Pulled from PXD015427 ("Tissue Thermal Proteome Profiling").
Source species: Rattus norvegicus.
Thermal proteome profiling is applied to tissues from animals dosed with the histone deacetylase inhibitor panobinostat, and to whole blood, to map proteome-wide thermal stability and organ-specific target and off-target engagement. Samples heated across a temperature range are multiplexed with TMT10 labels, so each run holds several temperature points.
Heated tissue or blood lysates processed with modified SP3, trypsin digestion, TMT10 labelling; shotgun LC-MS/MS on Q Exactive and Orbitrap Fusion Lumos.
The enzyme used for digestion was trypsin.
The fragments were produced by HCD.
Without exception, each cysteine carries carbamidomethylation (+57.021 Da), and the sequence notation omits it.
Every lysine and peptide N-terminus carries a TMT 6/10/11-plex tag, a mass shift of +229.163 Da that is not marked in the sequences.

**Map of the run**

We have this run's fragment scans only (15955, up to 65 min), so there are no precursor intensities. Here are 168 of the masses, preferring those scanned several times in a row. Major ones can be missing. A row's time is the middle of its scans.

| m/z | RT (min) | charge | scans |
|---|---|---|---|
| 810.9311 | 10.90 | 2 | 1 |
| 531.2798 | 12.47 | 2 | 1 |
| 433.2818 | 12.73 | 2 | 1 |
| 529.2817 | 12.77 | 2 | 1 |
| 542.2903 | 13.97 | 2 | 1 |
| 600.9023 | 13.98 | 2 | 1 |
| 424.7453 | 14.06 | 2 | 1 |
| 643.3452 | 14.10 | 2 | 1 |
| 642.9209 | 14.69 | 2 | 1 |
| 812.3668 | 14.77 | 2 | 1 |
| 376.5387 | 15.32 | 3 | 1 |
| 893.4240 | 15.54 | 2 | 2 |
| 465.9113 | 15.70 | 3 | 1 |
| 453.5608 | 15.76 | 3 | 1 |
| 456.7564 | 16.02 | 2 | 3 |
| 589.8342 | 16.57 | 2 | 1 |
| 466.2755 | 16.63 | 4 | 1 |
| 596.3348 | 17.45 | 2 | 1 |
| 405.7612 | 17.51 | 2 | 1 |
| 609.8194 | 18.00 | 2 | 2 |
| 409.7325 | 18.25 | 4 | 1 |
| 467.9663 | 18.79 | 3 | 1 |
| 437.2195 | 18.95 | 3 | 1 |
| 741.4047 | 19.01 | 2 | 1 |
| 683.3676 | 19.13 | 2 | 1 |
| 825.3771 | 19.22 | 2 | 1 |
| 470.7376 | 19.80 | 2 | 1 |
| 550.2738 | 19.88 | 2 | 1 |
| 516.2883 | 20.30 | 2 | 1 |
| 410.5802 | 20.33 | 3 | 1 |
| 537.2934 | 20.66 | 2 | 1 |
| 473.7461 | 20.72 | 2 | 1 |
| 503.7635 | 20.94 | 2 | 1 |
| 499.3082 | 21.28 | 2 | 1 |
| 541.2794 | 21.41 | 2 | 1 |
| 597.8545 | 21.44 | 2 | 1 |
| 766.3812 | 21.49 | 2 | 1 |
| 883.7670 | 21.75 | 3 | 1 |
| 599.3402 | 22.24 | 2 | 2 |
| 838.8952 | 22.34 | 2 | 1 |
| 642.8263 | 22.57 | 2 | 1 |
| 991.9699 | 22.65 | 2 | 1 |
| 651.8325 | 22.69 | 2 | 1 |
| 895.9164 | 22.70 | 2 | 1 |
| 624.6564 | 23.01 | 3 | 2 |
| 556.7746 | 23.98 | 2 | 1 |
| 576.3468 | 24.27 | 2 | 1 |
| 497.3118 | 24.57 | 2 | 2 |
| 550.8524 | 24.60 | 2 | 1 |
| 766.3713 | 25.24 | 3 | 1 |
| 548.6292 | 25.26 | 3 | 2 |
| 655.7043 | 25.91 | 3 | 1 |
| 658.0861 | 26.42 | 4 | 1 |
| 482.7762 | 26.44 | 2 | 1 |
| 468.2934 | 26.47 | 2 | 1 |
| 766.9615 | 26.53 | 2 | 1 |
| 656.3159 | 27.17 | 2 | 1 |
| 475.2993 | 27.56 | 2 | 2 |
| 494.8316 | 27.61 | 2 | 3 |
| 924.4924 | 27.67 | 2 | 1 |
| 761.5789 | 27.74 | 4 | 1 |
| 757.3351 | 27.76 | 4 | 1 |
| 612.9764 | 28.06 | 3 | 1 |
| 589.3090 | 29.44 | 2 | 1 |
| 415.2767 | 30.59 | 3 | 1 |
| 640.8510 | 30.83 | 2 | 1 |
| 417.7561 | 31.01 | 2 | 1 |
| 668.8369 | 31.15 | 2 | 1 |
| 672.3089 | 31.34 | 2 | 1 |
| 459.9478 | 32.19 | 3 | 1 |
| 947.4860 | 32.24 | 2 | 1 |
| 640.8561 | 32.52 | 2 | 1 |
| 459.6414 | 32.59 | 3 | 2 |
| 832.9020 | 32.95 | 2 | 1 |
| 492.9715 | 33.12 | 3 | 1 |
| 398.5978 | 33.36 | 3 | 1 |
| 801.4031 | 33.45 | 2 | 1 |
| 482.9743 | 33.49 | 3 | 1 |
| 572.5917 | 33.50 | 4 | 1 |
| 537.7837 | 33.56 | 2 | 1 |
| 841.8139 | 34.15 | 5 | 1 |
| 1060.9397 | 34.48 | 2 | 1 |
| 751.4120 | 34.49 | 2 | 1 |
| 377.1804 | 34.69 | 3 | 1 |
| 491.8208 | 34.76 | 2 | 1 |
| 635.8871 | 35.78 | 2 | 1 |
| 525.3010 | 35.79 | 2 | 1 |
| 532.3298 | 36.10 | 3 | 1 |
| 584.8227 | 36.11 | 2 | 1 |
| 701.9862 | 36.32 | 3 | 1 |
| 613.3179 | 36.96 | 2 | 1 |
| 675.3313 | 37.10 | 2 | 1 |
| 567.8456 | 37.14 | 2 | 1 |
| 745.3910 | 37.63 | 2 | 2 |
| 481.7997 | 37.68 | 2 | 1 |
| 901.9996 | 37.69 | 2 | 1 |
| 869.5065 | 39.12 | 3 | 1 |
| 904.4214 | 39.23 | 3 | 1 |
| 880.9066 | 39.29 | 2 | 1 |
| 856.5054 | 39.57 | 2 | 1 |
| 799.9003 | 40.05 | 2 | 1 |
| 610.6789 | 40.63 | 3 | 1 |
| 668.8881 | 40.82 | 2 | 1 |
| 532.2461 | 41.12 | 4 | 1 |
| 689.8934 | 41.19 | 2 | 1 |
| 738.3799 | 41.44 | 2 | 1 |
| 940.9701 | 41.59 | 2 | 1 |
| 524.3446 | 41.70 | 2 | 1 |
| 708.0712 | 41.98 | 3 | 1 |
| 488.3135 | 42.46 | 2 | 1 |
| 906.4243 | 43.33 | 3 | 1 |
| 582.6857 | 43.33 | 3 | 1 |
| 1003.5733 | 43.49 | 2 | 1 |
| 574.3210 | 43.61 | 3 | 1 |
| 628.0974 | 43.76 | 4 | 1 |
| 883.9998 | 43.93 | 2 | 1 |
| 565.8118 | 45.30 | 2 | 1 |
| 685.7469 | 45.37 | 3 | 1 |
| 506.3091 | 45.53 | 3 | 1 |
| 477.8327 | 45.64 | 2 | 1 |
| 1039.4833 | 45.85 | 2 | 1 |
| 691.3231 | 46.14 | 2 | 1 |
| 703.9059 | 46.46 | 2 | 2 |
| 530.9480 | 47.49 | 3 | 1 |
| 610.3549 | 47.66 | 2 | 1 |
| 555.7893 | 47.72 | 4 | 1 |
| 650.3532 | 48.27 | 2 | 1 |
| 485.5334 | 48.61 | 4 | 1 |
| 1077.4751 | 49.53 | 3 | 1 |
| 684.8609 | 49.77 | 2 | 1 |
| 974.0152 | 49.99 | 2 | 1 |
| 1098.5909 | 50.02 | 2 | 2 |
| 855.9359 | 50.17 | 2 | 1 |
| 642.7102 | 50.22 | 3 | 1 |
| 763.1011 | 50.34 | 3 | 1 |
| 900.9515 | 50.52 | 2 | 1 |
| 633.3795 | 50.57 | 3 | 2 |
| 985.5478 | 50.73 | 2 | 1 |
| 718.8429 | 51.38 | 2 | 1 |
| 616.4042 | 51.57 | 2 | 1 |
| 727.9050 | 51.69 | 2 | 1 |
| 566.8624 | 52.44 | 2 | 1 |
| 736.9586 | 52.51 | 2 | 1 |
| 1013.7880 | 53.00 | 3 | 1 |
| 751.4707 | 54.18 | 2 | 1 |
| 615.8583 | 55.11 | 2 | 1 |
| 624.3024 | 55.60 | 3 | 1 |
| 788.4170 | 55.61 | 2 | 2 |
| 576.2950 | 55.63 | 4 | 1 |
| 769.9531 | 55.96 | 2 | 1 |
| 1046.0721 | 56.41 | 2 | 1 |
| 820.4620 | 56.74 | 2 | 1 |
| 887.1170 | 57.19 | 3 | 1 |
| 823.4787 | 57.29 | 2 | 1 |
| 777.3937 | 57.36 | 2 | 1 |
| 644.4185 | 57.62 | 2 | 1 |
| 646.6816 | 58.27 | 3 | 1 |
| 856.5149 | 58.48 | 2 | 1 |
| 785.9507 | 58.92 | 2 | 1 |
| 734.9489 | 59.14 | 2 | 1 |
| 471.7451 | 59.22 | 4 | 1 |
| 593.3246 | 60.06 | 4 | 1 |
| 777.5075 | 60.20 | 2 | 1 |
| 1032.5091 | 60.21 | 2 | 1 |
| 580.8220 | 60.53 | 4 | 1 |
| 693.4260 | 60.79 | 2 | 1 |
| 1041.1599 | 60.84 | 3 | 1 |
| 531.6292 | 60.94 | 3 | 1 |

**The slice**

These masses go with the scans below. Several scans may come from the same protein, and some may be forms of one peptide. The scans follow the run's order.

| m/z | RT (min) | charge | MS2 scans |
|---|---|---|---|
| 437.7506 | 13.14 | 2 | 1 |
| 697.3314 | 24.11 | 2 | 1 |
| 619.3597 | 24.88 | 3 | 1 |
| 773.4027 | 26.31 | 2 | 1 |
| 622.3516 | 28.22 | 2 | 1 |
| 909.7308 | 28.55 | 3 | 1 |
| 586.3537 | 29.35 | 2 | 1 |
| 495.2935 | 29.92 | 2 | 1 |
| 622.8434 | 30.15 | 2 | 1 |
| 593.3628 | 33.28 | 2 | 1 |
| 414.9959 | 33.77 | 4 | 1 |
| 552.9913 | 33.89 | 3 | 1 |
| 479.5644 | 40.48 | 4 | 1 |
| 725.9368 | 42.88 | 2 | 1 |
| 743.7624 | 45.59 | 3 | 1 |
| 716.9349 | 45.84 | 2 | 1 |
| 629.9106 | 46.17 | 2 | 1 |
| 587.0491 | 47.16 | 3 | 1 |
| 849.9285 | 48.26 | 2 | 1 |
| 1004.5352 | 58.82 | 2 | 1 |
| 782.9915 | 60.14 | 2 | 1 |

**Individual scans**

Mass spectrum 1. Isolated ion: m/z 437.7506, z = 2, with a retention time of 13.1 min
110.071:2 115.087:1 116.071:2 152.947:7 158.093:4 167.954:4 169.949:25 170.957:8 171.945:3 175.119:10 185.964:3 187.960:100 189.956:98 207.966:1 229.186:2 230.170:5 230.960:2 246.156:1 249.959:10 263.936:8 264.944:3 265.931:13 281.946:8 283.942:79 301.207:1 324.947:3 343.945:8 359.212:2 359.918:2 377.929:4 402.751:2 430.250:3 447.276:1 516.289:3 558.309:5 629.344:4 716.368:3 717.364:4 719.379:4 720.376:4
Fragment ions: 175.12 y1 | 246.16 y2 | 516.29 y6 | 359.21 b1 | 430.25 b2 | 558.31 b4 | 629.34 b5 | 158.09 y1-NH3 | 230.17 whole tag
Interpretation: EAGAAAR
Confidence: 90%
Close rivals: none found
Protein: ubiquitinyl hydrolase 1 (Otulin, B0BMY6)

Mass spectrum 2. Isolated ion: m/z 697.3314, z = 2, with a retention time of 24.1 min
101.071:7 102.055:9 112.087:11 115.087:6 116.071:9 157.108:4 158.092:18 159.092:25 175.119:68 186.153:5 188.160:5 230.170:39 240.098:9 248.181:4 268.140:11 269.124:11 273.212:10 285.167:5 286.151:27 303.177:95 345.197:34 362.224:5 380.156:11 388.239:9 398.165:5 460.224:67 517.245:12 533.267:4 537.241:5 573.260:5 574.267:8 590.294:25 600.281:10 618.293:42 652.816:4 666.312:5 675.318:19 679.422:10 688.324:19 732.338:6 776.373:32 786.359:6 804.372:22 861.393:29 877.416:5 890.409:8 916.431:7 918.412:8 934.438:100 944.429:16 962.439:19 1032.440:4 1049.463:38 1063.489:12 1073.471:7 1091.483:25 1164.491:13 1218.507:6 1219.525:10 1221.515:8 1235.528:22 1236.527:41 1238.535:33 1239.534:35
Fragment ions: 175.12 y1 | 303.18 y2 | 533.27 y4 | 590.29 y5 | 776.37 y6 | 877.42 y7 | 934.44 y8 | 1049.46 y9 | 345.20 b1 | 460.22 b2 | 517.25 b3 | 618.29 b4 | 804.37 b5 | 861.39 b6 | 962.44 b7 | 1091.48 b8 | 157.11 y1-H2O | 158.09 y1-NH3 | 285.17 y2-H2O | 286.15 y2-NH3 | 573.26 y5-NH3 | 916.43 y8-H2O | 1032.44 y9-NH3 | 600.28 b4-H2O | 786.36 b5-H2O | 944.43 b7-H2O | 1073.47 b8-H2O | 1063.49 a8 | 688.32 p-H2O++ | 101.07 imm Q | 102.06 imm E | 112.09 imm R-NH3 | 159.09 imm W | 230.17 whole tag
Interpretation: DDGTWGTEQR
Confidence: 99%
Close rivals: none found
Protein: Galectin-1 (Lgals1, P11762)

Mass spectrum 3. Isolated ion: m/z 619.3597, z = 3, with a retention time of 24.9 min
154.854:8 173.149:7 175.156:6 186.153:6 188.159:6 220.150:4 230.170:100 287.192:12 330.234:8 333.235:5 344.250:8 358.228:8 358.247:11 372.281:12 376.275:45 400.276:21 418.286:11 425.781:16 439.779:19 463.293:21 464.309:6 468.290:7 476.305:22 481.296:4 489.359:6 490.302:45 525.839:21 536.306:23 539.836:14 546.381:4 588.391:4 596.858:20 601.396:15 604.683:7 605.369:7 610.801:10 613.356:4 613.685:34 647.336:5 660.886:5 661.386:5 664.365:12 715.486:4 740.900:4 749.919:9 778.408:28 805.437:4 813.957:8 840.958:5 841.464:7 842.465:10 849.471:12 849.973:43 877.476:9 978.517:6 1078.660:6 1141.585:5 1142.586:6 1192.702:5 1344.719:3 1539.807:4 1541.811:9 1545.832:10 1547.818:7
Fragment ions: 376.28 y1 | 536.31 y2 | 664.37 y3 | 778.41 y4 | 877.48 y5 | 978.52 y6 | 1141.59 y7 | 749.92 y8++ | 358.23 b1 | 715.49 b2 | 358.25 b2++ | 439.78 b3++ | 490.30 b4++ | 1078.66 b5 | 539.84 b5++ | 1192.70 b6 | 596.86 b6++ | 660.89 b7++ | 740.90 b8++ | 647.34 y3-NH3 | 481.30 b4-H2O++ | 330.23 a1 | 613.36 p-H2O+++ | 613.69 p-NH3+++ | 230.17 whole tag | 661.39 b7++ 13C | 1142.59 y7 13C
Interpretation: QKYTVNQCK
Confidence: 99%
Close rivals: none found
Protein: Ceruloplasmin (Cp, P13635)

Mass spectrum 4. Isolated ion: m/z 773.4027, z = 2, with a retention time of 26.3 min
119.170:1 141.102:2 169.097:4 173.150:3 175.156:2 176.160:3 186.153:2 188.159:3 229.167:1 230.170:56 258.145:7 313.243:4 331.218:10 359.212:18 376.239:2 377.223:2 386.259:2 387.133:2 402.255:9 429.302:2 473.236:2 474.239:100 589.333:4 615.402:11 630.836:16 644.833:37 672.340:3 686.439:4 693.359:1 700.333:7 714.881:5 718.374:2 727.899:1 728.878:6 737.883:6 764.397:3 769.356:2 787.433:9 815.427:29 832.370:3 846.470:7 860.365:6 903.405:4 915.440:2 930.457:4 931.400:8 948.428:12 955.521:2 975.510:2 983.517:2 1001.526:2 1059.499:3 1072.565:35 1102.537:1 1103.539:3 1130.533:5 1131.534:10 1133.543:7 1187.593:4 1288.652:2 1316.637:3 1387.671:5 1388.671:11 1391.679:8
Fragment ions: 258.15 y3 | 615.40 y4 | 686.44 y5 | 846.47 y6 | 975.51 y7 | 1072.57 y8 | 1187.59 y9 | 359.21 b1 | 474.24 b2 | 700.33 b4 | 860.37 b5 | 931.40 b6 | 1288.65 b7 | 644.83 b7++ | 693.36 b8++ | 728.88 b9++ | 331.22 a1 | 672.34 a4 | 832.37 a5 | 903.41 a6 | 764.40 p-H2O++ | 141.10 int. PA-CO | 169.10 int. PA | 387.13 int. PEC | 429.30 int. AK | 589.33 int. CAK | 718.37 int. ECAK | 815.43 int. PECAK | 230.17 whole tag
Interpretation: EDPECAKPAA
Confidence: 99%
Close rivals: none found
Protein: Complement C3 (C3, P01026)

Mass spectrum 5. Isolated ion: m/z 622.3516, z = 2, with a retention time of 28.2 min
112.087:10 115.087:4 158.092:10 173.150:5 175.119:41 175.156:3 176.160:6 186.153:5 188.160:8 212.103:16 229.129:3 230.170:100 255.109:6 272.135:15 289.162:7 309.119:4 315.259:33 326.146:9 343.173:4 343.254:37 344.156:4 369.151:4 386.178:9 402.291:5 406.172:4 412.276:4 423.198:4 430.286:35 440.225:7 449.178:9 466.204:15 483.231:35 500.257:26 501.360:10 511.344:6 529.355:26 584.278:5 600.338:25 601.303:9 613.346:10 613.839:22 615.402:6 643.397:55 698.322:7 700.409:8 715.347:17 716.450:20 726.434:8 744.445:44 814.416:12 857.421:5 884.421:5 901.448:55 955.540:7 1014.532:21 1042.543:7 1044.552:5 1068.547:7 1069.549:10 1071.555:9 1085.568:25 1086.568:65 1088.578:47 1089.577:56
Fragment ions: 175.12 y1 | 289.16 y2 | 500.26 y4 | 601.30 y5 | 715.35 y6 | 814.42 y7 | 901.45 y8 | 343.25 b1 | 430.29 b2 | 529.36 b3 | 643.40 b4 | 744.45 b5 | 955.54 b7 | 158.09 y1-NH3 | 272.14 y2-NH3 | 386.18 y3-NH3 | 483.23 y4-NH3 | 584.28 y5-NH3 | 698.32 y6-NH3 | 884.42 y8-NH3 | 412.28 b2-H2O | 511.34 b3-H2O | 726.43 b5-H2O | 315.26 a1 | 402.29 a2 | 501.36 a3 | 615.40 a4 | 716.45 a5 | 613.35 p-H2O++ | 613.84 p-NH3++ | 212.10 int. PN | 326.15 int. PNN | 112.09 imm R-NH3 | 230.17 whole tag
Interpretation: LSVNTPNNR
Confidence: 99%
Close rivals: none found
Protein: Complement C3 (C3, P01026)

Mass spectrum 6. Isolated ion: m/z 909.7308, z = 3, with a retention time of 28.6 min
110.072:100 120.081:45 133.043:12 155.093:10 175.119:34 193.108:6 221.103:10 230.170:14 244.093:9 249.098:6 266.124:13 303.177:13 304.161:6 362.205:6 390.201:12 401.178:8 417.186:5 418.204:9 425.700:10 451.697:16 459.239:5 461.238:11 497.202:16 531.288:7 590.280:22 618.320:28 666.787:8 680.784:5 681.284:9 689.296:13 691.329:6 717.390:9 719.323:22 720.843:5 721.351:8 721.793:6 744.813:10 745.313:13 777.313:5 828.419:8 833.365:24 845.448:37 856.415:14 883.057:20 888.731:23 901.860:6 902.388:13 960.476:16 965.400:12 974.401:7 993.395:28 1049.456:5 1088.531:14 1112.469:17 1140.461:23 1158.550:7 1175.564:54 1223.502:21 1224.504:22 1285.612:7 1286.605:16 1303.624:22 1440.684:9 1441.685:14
Fragment ions: 175.12 y1 | 304.16 y2 | 418.20 y3 | 531.29 y4 | 618.32 y5 | 717.39 y6 | 845.45 y7 | 960.48 y8 | 1088.53 y9 | 1175.56 y10 | 1303.62 y11 | 1440.68 y12 | 720.84 y12++ | 390.20 b1 | 461.24 b2 | 590.28 b3 | 719.32 b4 | 833.37 b5 | 993.40 b6 | 1140.46 b7 | 401.18 y3-NH3 | 828.42 y7-NH3 | 1285.61 y11-H2O | 1286.61 y11-NH3 | 1223.50 b8-CH4SO | 362.21 a1 | 691.33 a4 | 965.40 a6 | 1112.47 a7 | 244.09 int. EN | 266.12 int. HQ | 110.07 imm H | 120.08 imm F | 133.04 imm C(cam) | 230.17 whole tag | 721.35 y12++ 13C | 1224.50 b8-CH4SO 13C | 1441.69 y12 13C
Interpretation: CAEENCFM(+15.99)HQSQDQVSLNER
Confidence: 99%
Close rivals: none found
Protein: Complement C3 (C3, P01026)

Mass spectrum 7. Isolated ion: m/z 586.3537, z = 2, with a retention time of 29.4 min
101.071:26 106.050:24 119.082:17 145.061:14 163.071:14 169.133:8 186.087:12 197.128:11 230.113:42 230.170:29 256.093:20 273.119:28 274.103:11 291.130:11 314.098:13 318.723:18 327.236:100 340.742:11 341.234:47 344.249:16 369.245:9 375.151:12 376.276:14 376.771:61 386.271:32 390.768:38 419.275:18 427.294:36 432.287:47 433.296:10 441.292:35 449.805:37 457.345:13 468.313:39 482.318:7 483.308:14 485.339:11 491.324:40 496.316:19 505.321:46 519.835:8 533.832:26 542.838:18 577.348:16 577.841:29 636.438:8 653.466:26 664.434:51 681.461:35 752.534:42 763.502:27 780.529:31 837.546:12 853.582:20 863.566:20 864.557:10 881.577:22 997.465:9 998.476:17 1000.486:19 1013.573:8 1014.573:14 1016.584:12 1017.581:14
Fragment ions: 106.05 y1 | 163.07 y2 | 291.13 y3 | 386.27 b1 | 485.34 b2 | 681.46 b4 | 341.23 b4++ | 780.53 b5 | 390.77 b5++ | 881.58 b6 | 441.29 b6++ | 505.32 b7++ | 533.83 b8++ | 145.06 y2-H2O | 273.12 y3-H2O | 274.10 y3-NH3 | 375.15 y4-NH3 | 468.31 b2-NH3 | 664.43 b4-NH3 | 763.50 b5-NH3 | 863.57 b6-H2O | 864.56 b6-NH3 | 432.29 b6-H2O++ | 496.32 b7-H2O++ | 457.35 a2 | 653.47 a4 | 752.53 a5 | 853.58 a6 | 577.35 p-H2O++ | 577.84 p-NH3++ | 169.13 int. VP-CO | 186.09 int. QG | 197.13 int. VP | 230.11 int. TQ | 101.07 imm Q | 230.17 whole tag
Interpretation: RVPVVTQGS
Confidence: 99%
Close rivals: none found
Protein: Complement C3 (C3, P01026)

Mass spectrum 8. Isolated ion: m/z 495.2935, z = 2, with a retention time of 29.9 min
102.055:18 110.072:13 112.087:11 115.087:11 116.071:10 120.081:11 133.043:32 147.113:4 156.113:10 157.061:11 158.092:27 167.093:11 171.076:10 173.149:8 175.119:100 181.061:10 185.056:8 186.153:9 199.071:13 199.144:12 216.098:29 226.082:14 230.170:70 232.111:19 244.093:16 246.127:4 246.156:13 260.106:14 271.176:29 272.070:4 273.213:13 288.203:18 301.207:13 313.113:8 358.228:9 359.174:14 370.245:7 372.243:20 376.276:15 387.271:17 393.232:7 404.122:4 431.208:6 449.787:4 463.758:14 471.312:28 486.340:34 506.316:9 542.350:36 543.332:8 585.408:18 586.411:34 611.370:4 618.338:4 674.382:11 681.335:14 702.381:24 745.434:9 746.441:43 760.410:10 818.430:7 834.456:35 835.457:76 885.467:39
Fragment ions: 175.12 y1 | 288.20 y2 | 618.34 y5 | 301.21 b1 | 372.24 b2 | 471.31 b3 | 542.35 b4 | 702.38 b5 | 158.09 y1-NH3 | 271.18 y2-NH3 | 431.21 y3-NH3 | 273.21 a1 | 674.38 a5 | 112.09 imm R-NH3 | 133.04 imm C(cam) | 230.17 whole tag
Interpretation: AAVACLR
Confidence: 99%
Close rivals: none found
Protein: HEAT repeat containing 5B (Heatr5b, A0ABK0LGW6)

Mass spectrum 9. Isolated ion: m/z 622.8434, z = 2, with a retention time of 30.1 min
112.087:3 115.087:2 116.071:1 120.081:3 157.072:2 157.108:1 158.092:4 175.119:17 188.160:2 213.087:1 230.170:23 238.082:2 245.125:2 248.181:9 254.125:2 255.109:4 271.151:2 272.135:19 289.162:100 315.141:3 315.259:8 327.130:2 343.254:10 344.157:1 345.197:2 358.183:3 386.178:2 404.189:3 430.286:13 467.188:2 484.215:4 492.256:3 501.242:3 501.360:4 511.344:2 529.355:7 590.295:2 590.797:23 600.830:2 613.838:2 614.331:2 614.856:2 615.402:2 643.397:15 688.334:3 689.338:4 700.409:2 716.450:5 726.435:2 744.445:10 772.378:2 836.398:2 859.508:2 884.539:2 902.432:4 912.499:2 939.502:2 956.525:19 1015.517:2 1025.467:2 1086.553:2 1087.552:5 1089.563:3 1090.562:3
Against scan 5, the neutral mass is about 0.98 Da heavier. Recurring here: that scan's b1, b2, b3, b4, b5, y1 and y2. Moved by the same mass: that scan's b7 to 956.53, y4 to 501.24, y8 to 902.43.
Fragment ions: 175.12 y1 | 289.16 y2 | 404.19 y3 | 501.24 y4 | 902.43 y8 | 343.25 b1 | 430.29 b2 | 529.36 b3 | 643.40 b4 | 744.45 b5 | 956.53 b7 | 157.11 y1-H2O | 158.09 y1-NH3 | 271.15 y2-H2O | 272.14 y2-NH3 | 386.18 y3-H2O | 484.22 y4-NH3 | 511.34 b3-H2O | 726.44 b5-H2O | 939.50 b7-NH3 | 315.26 a1 | 501.36 a3 | 615.40 a4 | 716.45 a5 | 613.84 p-H2O++ | 614.33 p-NH3++ | 213.09 int. PN(+0.98) | 327.13 int. PN(+0.98)N | 112.09 imm R-NH3 | 230.17 whole tag
Interpretation: LSVNTPN(+0.98)NR
Confidence: 99%
Close rivals: none found
Protein: Complement C3 (C3, P01026)

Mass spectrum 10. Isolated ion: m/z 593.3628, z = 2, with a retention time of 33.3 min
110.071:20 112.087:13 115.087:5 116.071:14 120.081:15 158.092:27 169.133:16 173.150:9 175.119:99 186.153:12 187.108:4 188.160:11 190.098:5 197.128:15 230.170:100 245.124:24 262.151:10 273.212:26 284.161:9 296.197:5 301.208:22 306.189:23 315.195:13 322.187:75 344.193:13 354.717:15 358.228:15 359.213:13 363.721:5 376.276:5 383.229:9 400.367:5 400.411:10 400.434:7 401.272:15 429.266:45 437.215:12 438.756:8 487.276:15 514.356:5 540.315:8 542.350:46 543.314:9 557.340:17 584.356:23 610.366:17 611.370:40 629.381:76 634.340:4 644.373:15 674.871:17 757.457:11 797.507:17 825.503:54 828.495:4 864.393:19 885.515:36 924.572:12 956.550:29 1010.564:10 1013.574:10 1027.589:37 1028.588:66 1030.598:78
Fragment ions: 175.12 y1 | 262.15 y2 | 557.34 y5 | 644.37 y6 | 757.46 y7 | 828.50 y8 | 885.52 y9 | 301.21 b1 | 358.23 b2 | 429.27 b3 | 542.35 b4 | 629.38 b5 | 825.50 b7 | 924.57 b8 | 158.09 y1-NH3 | 245.12 y2-NH3 | 344.19 y3-NH3 | 540.32 y5-NH3 | 611.37 b5-H2O | 273.21 a1 | 401.27 a3 | 514.36 a4 | 797.51 a7 | 584.36 p-H2O++ | 169.13 int. PV-CO | 187.11 int. VS | 197.13 int. PV | 284.16 int. SPV | 296.20 int. PVV | 383.23 int. SPVV | 112.09 imm R-NH3 | 230.17 whole tag
Interpretation: AGAISPVVSR
Confidence: 99%
Close rivals: none found
Protein: Leukocyte immunoglobulin-like receptor subfamily B member 3A (Lilrb3a, C0HJX2) (or a close relative)

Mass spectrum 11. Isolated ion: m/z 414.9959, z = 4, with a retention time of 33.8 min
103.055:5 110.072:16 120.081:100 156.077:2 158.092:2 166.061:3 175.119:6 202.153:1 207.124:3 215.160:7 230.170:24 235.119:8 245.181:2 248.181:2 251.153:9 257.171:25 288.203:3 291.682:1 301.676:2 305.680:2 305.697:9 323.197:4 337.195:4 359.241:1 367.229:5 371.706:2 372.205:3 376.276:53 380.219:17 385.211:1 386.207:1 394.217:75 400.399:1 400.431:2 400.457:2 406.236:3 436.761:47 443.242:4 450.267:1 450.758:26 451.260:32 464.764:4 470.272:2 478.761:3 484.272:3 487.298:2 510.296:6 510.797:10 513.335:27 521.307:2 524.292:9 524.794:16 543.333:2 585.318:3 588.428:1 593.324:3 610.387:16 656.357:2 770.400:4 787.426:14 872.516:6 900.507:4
Fragment ions: 376.28 y1 | 513.34 y2 | 257.17 y2++ | 610.39 y3 | 305.70 y3++ | 251.15 b2++ | 301.68 b3++ | 337.20 b4++ | 787.43 b5 | 394.22 b5++ | 900.51 b6 | 450.76 b6++ | 524.29 b7++ | 484.27 b2-NH3 | 585.32 b3-NH3 | 656.36 b4-NH3 | 770.40 b5-NH3 | 385.21 b5-H2O++ | 872.52 a6 | 207.12 int. PH-CO | 235.12 int. PH | 110.07 imm H | 120.08 imm F | 230.17 whole tag
Interpretation: RDTANLFPHK
Confidence: 99%
Close rivals: none found
Protein: Ceruloplasmin (Cp, P13635)

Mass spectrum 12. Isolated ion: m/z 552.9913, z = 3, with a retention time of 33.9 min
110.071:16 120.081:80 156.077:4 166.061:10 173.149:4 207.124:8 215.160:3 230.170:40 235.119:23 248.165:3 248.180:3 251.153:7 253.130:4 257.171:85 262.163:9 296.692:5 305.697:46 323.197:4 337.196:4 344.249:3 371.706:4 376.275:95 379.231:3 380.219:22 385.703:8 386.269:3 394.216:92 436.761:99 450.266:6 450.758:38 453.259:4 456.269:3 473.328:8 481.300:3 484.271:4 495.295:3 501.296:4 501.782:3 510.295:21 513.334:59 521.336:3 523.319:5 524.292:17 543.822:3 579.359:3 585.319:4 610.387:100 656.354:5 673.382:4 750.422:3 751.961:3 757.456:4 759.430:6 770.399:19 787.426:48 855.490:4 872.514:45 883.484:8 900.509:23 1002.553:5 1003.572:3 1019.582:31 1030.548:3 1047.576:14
The same neutral mass as scan 11, at another charge and at about the same time. Shared peaks include that scan's b6, b6++, b7++, y1, y2, y2++, y3 and y3++.
Fragment ions: 376.28 y1 | 513.33 y2 | 257.17 y2++ | 610.39 y3 | 305.70 y3++ | 757.46 y4 | 379.23 y4++ | 386.27 b1 | 501.30 b2 | 251.15 b2++ | 673.38 b4 | 337.20 b4++ | 787.43 b5 | 394.22 b5++ | 900.51 b6 | 450.76 b6++ | 1047.58 b7 | 524.29 b7++ | 484.27 b2-NH3 | 585.32 b3-NH3 | 656.35 b4-NH3 | 770.40 b5-NH3 | 385.70 b5-NH3++ | 883.48 b6-NH3 | 1030.55 b7-NH3 | 759.43 a5 | 872.51 a6 | 1019.58 a7 | 207.12 int. PH-CO | 235.12 int. PH | 110.07 imm H | 120.08 imm F | 230.17 whole tag
Interpretation: RDTANLFPHK
Confidence: 99%
Close rivals: none found
Protein: Ceruloplasmin (Cp, P13635)

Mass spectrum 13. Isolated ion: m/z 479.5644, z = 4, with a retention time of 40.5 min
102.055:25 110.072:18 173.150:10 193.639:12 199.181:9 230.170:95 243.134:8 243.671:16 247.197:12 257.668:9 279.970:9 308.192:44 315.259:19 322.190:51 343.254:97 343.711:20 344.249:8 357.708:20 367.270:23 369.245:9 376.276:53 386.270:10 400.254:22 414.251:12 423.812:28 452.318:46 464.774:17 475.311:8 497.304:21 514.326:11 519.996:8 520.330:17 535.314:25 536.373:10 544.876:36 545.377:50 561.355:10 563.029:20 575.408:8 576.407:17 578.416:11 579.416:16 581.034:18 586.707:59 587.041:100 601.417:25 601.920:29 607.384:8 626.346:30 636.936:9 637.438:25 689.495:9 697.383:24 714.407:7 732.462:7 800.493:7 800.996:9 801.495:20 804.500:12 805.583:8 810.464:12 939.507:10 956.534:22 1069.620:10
Fragment ions: 376.28 y1 | 367.27 y2++ | 423.81 y3++ | 544.88 y5++ | 601.42 y6++ | 636.94 y7++ | 386.27 b1 | 193.64 b1++ | 514.33 b2 | 257.67 b2++ | 322.19 b3++ | 714.41 b4 | 357.71 b4++ | 414.25 b5++ | 956.53 b6 | 1069.62 b7 | 535.31 b7++ | 497.30 b2-NH3 | 626.35 b3-NH3 | 697.38 b4-NH3 | 810.46 b5-NH3 | 939.51 b6-NH3 | 475.31 p-NH3++++ | 102.06 imm E | 230.17 whole tag | 601.92 y6++ 13C
Interpretation: RQEALELIKK
Confidence: 99%
Close rivals: none found
Protein: Complement C3 (C3, P01026)

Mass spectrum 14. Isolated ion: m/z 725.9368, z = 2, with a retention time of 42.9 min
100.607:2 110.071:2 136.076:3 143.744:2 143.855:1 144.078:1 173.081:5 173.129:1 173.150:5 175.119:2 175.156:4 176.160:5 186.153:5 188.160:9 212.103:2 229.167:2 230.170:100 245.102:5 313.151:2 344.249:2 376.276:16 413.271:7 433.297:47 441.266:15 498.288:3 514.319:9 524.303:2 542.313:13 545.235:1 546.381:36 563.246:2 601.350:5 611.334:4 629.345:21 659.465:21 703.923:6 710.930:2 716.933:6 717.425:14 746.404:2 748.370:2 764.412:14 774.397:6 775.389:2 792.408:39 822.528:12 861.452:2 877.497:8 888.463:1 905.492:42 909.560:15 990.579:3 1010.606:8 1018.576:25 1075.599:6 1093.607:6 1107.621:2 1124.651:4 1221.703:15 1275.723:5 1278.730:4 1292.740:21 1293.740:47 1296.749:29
Fragment ions: 376.28 y1 | 433.30 y2 | 546.38 y3 | 659.47 y4 | 822.53 y5 | 909.56 y6 | 1010.61 y7 | 1124.65 y8 | 441.27 b2 | 542.31 b3 | 629.35 b4 | 792.41 b5 | 905.49 b6 | 1018.58 b7 | 1075.60 b8 | 1107.62 y8-NH3 | 524.30 b3-H2O | 611.33 b4-H2O | 774.40 b5-H2O | 775.39 b5-NH3 | 888.46 b6-NH3 | 413.27 a2 | 514.32 a3 | 601.35 a4 | 764.41 a5 | 877.50 a6 | 990.58 a7 | 716.93 p-H2O++ | 717.43 p-NH3++ | 136.08 imm Y | 230.17 whole tag
Interpretation: PNTSYIIGK
Confidence: 99%
Close rivals: none found
Protein: Complement C3 (C3, P01026)

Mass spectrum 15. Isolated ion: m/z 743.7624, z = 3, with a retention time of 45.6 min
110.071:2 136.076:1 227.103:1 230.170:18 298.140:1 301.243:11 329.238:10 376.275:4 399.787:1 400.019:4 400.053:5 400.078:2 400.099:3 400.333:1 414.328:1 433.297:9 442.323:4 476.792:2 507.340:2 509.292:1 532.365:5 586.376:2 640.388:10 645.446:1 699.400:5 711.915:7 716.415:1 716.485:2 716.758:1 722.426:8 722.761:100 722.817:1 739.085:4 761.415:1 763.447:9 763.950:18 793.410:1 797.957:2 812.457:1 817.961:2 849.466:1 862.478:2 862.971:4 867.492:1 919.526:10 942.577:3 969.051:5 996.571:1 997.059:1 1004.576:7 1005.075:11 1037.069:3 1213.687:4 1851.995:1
Fragment ions: 376.28 y1 | 433.30 y2 | 532.37 y3 | 645.45 y4 | 716.49 y5 | 942.58 y7 | 1213.69 y10 | 763.45 y13++ | 329.24 b1 | 442.32 b2 | 849.47 b14++ | 640.39 b4-CH4SO | 301.24 a1 | 414.33 a2 | 722.43 p-CH4SO+++ | 298.14 int. PEA | 230.17 whole tag
Interpretation: VLM(+15.99)DGVRPSSPEALVGK
Confidence: 99%
Close rivals: none found
Protein: Complement C3 (C3, P01026)

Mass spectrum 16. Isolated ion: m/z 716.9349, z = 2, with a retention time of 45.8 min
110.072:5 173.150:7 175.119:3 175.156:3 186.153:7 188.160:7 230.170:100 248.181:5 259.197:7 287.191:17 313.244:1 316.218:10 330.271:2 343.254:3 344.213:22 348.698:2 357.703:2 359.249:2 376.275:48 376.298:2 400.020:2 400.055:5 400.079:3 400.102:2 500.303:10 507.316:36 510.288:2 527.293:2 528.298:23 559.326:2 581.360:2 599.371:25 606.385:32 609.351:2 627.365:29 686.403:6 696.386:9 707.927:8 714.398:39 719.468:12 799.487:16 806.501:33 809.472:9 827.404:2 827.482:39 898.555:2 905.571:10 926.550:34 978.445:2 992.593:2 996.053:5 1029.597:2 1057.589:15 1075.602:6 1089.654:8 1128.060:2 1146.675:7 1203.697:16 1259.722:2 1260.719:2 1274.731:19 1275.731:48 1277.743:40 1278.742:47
Fragment ions: 376.28 y1 | 507.32 y2 | 606.39 y3 | 719.47 y4 | 806.50 y5 | 905.57 y6 | 992.59 y7 | 1089.65 y8 | 1146.68 y9 | 287.19 b1 | 344.21 b2 | 528.30 b4 | 627.37 b5 | 714.40 b6 | 827.48 b7 | 926.55 b8 | 1057.59 b9 | 359.25 y1-NH3 | 510.29 b4-H2O | 609.35 b5-H2O | 696.39 b6-H2O | 809.47 b7-H2O | 259.20 a1 | 316.22 a2 | 500.30 a4 | 599.37 a5 | 686.40 a6 | 799.49 a7 | 898.56 a8 | 1029.60 a9 | 707.93 p-H2O++ | 230.17 whole tag
Interpretation: GGPSVSIVMK
Confidence: 99%
Close rivals: none found
Protein: Tapasin-related protein (Tapbpl, A6ILT2)

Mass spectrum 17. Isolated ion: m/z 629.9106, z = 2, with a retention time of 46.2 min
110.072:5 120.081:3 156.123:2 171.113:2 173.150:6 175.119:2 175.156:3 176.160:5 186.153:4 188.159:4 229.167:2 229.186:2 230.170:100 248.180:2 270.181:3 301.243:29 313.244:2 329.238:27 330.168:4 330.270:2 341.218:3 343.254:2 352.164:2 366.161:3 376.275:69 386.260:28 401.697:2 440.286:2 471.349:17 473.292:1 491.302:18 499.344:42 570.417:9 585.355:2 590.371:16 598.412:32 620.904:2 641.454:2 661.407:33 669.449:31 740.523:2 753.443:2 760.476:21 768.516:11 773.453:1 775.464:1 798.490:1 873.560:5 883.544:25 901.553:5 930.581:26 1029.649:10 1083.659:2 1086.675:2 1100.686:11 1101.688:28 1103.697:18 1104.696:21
Fragment ions: 376.28 y1 | 491.30 y2 | 590.37 y3 | 661.41 y4 | 760.48 y5 | 873.56 y6 | 930.58 y7 | 329.24 b1 | 386.26 b2 | 499.34 b3 | 598.41 b4 | 669.45 b5 | 768.52 b6 | 883.54 b7 | 473.29 y2-H2O | 301.24 a1 | 471.35 a3 | 570.42 a4 | 641.45 a5 | 740.52 a6 | 620.90 p-H2O++ | 171.11 int. GL | 270.18 int. GLV | 341.22 int. GLVA | 230.17 whole tag
Interpretation: VGLVAVDK
Confidence: 85%
Close rivals: VGIVAVDK [15%]
I/L variants: identical fragment masses.
Protein: Complement C3 (C3, P01026)

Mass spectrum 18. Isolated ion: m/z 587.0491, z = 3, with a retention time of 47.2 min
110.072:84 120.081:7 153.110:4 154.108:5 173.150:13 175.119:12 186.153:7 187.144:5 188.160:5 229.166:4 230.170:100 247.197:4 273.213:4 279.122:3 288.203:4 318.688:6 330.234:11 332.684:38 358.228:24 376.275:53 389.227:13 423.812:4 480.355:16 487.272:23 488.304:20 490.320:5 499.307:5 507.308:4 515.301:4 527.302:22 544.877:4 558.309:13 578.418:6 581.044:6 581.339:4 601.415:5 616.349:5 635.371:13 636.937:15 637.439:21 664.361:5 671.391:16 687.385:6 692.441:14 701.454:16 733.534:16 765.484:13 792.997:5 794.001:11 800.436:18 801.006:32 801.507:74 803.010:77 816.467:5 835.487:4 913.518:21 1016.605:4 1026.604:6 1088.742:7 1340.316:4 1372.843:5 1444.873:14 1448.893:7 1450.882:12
Relative to scan 13, this peptide measures about 156.10 Da lighter. Shared peaks include that scan's y1, y3++, y5++, y6++ and y7++. Moved by the same mass: scan 13's b2 to 358.23 (b1 here), b4 to 558.31 (b3 here), b6 to 800.44 (b5 here), b7 to 913.52 (b6 here).
Fragment ions: 376.28 y1 | 733.53 y2 | 423.81 y3++ | 480.36 y4++ | 1088.74 y5 | 544.88 y5++ | 601.42 y6++ | 636.94 y7++ | 701.45 y8++ | 358.23 b1 | 487.27 b2 | 558.31 b3 | 671.39 b4 | 800.44 b5 | 913.52 b6 | 1026.60 b7 | 692.44 b8++ | 330.23 a1 | 581.04 p-H2O+++ | 230.17 whole tag | 637.44 y7++ 13C
Interpretation: QEALELIKK
Confidence: 99%
Close rivals: none found
Protein: Complement C3 (C3, P01026)

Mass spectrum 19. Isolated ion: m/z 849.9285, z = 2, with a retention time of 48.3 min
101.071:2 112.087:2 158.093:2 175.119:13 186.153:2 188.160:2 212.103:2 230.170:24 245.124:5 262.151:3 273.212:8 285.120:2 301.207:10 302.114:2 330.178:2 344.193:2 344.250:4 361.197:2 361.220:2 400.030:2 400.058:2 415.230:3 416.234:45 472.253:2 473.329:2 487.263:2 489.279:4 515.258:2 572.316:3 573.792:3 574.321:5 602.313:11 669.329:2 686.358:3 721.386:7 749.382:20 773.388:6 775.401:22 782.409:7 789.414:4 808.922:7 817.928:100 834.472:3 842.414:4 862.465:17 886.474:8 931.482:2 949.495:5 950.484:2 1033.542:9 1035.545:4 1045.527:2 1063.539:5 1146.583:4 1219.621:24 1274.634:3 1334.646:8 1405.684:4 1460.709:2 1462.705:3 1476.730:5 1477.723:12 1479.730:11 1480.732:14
Fragment ions: 175.12 y1 | 262.15 y2 | 361.22 y3 | 489.28 y4 | 301.21 b1 | 416.23 b2 | 602.31 b3 | 749.38 b4 | 862.47 b5 | 949.50 b6 | 1063.54 b7 | 158.09 y1-NH3 | 245.12 y2-NH3 | 344.19 y3-NH3 | 472.25 y4-NH3 | 572.32 y5-CH4SO | 686.36 y6-CH4SO | 773.39 y7-CH4SO | 886.47 y8-CH4SO | 1033.54 y9-CH4SO | 1219.62 y10-CH4SO | 1334.65 y11-CH4SO | 931.48 b6-H2O | 1045.53 b7-H2O | 1146.58 b8-CH4SO | 1274.63 b9-CH4SO | 273.21 a1 | 574.32 a3 | 721.39 a4 | 834.47 a5 | 1035.55 a7 | 817.93 p-CH4SO++ | 101.07 imm Q | 112.09 imm R-NH3 | 230.17 whole tag
Interpretation: ADWFISNM(+15.99)QVSR
Confidence: 99%
Close rivals: none found
Protein: Tapasin-related protein (Tapbpl, A6ILT2)

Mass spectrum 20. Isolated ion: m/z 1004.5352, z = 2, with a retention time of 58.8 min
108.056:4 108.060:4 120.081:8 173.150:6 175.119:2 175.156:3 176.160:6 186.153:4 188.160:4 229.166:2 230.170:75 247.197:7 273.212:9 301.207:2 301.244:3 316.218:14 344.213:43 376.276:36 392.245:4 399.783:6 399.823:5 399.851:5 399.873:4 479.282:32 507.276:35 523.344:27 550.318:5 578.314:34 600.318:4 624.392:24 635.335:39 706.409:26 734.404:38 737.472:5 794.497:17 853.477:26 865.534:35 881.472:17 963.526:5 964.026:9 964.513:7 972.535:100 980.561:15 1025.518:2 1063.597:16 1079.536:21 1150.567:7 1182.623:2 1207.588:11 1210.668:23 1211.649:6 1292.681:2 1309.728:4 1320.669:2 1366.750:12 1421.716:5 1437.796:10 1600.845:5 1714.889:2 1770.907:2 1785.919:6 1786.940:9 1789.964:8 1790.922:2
Fragment ions: 376.28 y1 | 523.34 y2 | 624.39 y3 | 737.47 y4 | 794.50 y5 | 865.53 y6 | 980.56 y7 | 344.21 b1 | 507.28 b2 | 578.31 b3 | 635.34 b4 | 734.40 b5 | 881.47 b6 | 963.53 y7-NH3 | 1063.60 y8-CH4SO | 1210.67 y9-CH4SO | 1309.73 y10-CH4SO | 1366.75 y11-CH4SO | 1437.80 y12-CH4SO | 964.51 b7-CH4SO | 1079.54 b8-CH4SO | 1150.57 b9-CH4SO | 1207.59 b10-CH4SO | 316.22 a1 | 479.28 a2 | 550.32 a3 | 706.41 a5 | 853.48 a6 | 972.54 p-CH4SO++ | 120.08 imm F | 230.17 whole tag
Interpretation: NYAGVFM(+15.99)DAGLTFK
Confidence: 99%
Close rivals: none found
Protein: Complement C3 (C3, P01026)

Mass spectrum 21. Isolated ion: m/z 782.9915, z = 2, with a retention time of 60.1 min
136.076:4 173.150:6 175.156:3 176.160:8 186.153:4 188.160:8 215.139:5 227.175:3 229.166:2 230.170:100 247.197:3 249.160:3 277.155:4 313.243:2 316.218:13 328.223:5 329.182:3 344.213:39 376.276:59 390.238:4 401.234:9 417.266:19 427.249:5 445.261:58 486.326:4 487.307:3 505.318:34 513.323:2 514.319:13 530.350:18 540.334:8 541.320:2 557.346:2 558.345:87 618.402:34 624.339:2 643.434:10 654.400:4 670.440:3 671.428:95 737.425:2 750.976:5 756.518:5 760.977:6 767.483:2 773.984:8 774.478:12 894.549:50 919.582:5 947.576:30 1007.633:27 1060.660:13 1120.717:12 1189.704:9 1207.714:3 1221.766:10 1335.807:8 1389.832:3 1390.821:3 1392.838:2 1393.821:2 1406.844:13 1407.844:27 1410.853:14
Fragment ions: 376.28 y1 | 505.32 y2 | 618.40 y3 | 894.55 y5 | 1007.63 y6 | 1120.72 y7 | 1221.77 y8 | 344.21 b1 | 445.26 b2 | 558.35 b3 | 671.43 b4 | 947.58 b6 | 1060.66 b7 | 1189.70 b8 | 487.31 y2-H2O | 427.25 b2-H2O | 540.33 b3-H2O | 541.32 b3-NH3 | 654.40 b4-NH3 | 767.48 b5-NH3 | 316.22 a1 | 417.27 a2 | 530.35 a3 | 643.43 a4 | 919.58 a6 | 773.98 p-H2O++ | 774.48 p-NH3++ | 215.14 int. TL | 227.18 int. LI | 249.16 int. IY-CO | 277.16 int. IY | 328.22 int. TLI | 390.24 int. IIY | 136.08 imm Y | 230.17 whole tag
Interpretation: NTLIIYLEK
Confidence: 99%
Close rivals: none found
Protein: Complement C3 (C3, P01026)

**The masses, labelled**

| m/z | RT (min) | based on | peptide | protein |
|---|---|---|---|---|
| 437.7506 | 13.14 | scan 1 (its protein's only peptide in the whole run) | EAGAAAR | Otulin (rests on one peptide) |
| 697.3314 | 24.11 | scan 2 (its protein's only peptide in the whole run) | DDGTWGTEQR | Lgals1 (rests on one peptide) |
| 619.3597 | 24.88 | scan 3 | QKYTVNQCK | Cp |
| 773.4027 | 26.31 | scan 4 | EDPECAKPAA | C3 |
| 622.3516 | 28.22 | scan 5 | LSVNTPNNR | C3 |
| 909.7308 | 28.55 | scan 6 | CAEENCFM(+15.99)HQSQDQVSLNER | C3 |
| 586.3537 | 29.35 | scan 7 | RVPVVTQGS | C3 |
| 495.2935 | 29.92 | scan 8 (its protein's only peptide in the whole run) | AAVACLR | Heatr5b (rests on one peptide) |
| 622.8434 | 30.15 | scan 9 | LSVNTPN(+0.98)NR | C3 |
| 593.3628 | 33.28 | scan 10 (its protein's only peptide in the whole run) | AGAISPVVSR | Lilrb3a (or a close relative) (rests on one peptide) |
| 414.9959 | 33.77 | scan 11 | RDTANLFPHK | Cp |
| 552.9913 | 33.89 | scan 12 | RDTANLFPHK | Cp |
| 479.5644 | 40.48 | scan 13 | RQEALELIKK | C3 |
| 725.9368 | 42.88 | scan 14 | PNTSYIIGK | C3 |
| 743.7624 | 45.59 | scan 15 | VLM(+15.99)DGVRPSSPEALVGK | C3 |
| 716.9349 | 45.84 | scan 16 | GGPSVSIVMK | Tapbpl |
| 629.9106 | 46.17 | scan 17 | VGLVAVDK | C3 |
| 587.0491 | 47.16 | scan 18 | QEALELIKK | C3 |
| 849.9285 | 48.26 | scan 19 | ADWFISNM(+15.99)QVSR | Tapbpl |
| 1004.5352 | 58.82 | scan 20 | NYAGVFM(+15.99)DAGLTFK | C3 |
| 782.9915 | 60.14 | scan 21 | NTLIIYLEK | C3 |

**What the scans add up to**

- Scans 3, 11 and 12: 2 peptides of Ceruloplasmin (Cp, P13635). These scans cover residues 666-675 and 705-713 of its 1059 residues.
- Scans 4, 5, 6, 7, 9, 13, 14, 15, 17, 18, 20 and 21: 11 peptides of Complement C3 (C3, P01026). These scans cover residues 306-322, 386-394, 408-416, 592-599, 633-646, 657-666, 1042-1051, 1442-1450, 1513-1532 and 1616-1624 of its 1663 residues.
- Scans 16 and 19: 2 peptides of Tapasin-related protein (Tapbpl, A6ILT2). These scans cover residues 140-161 of its 446 residues.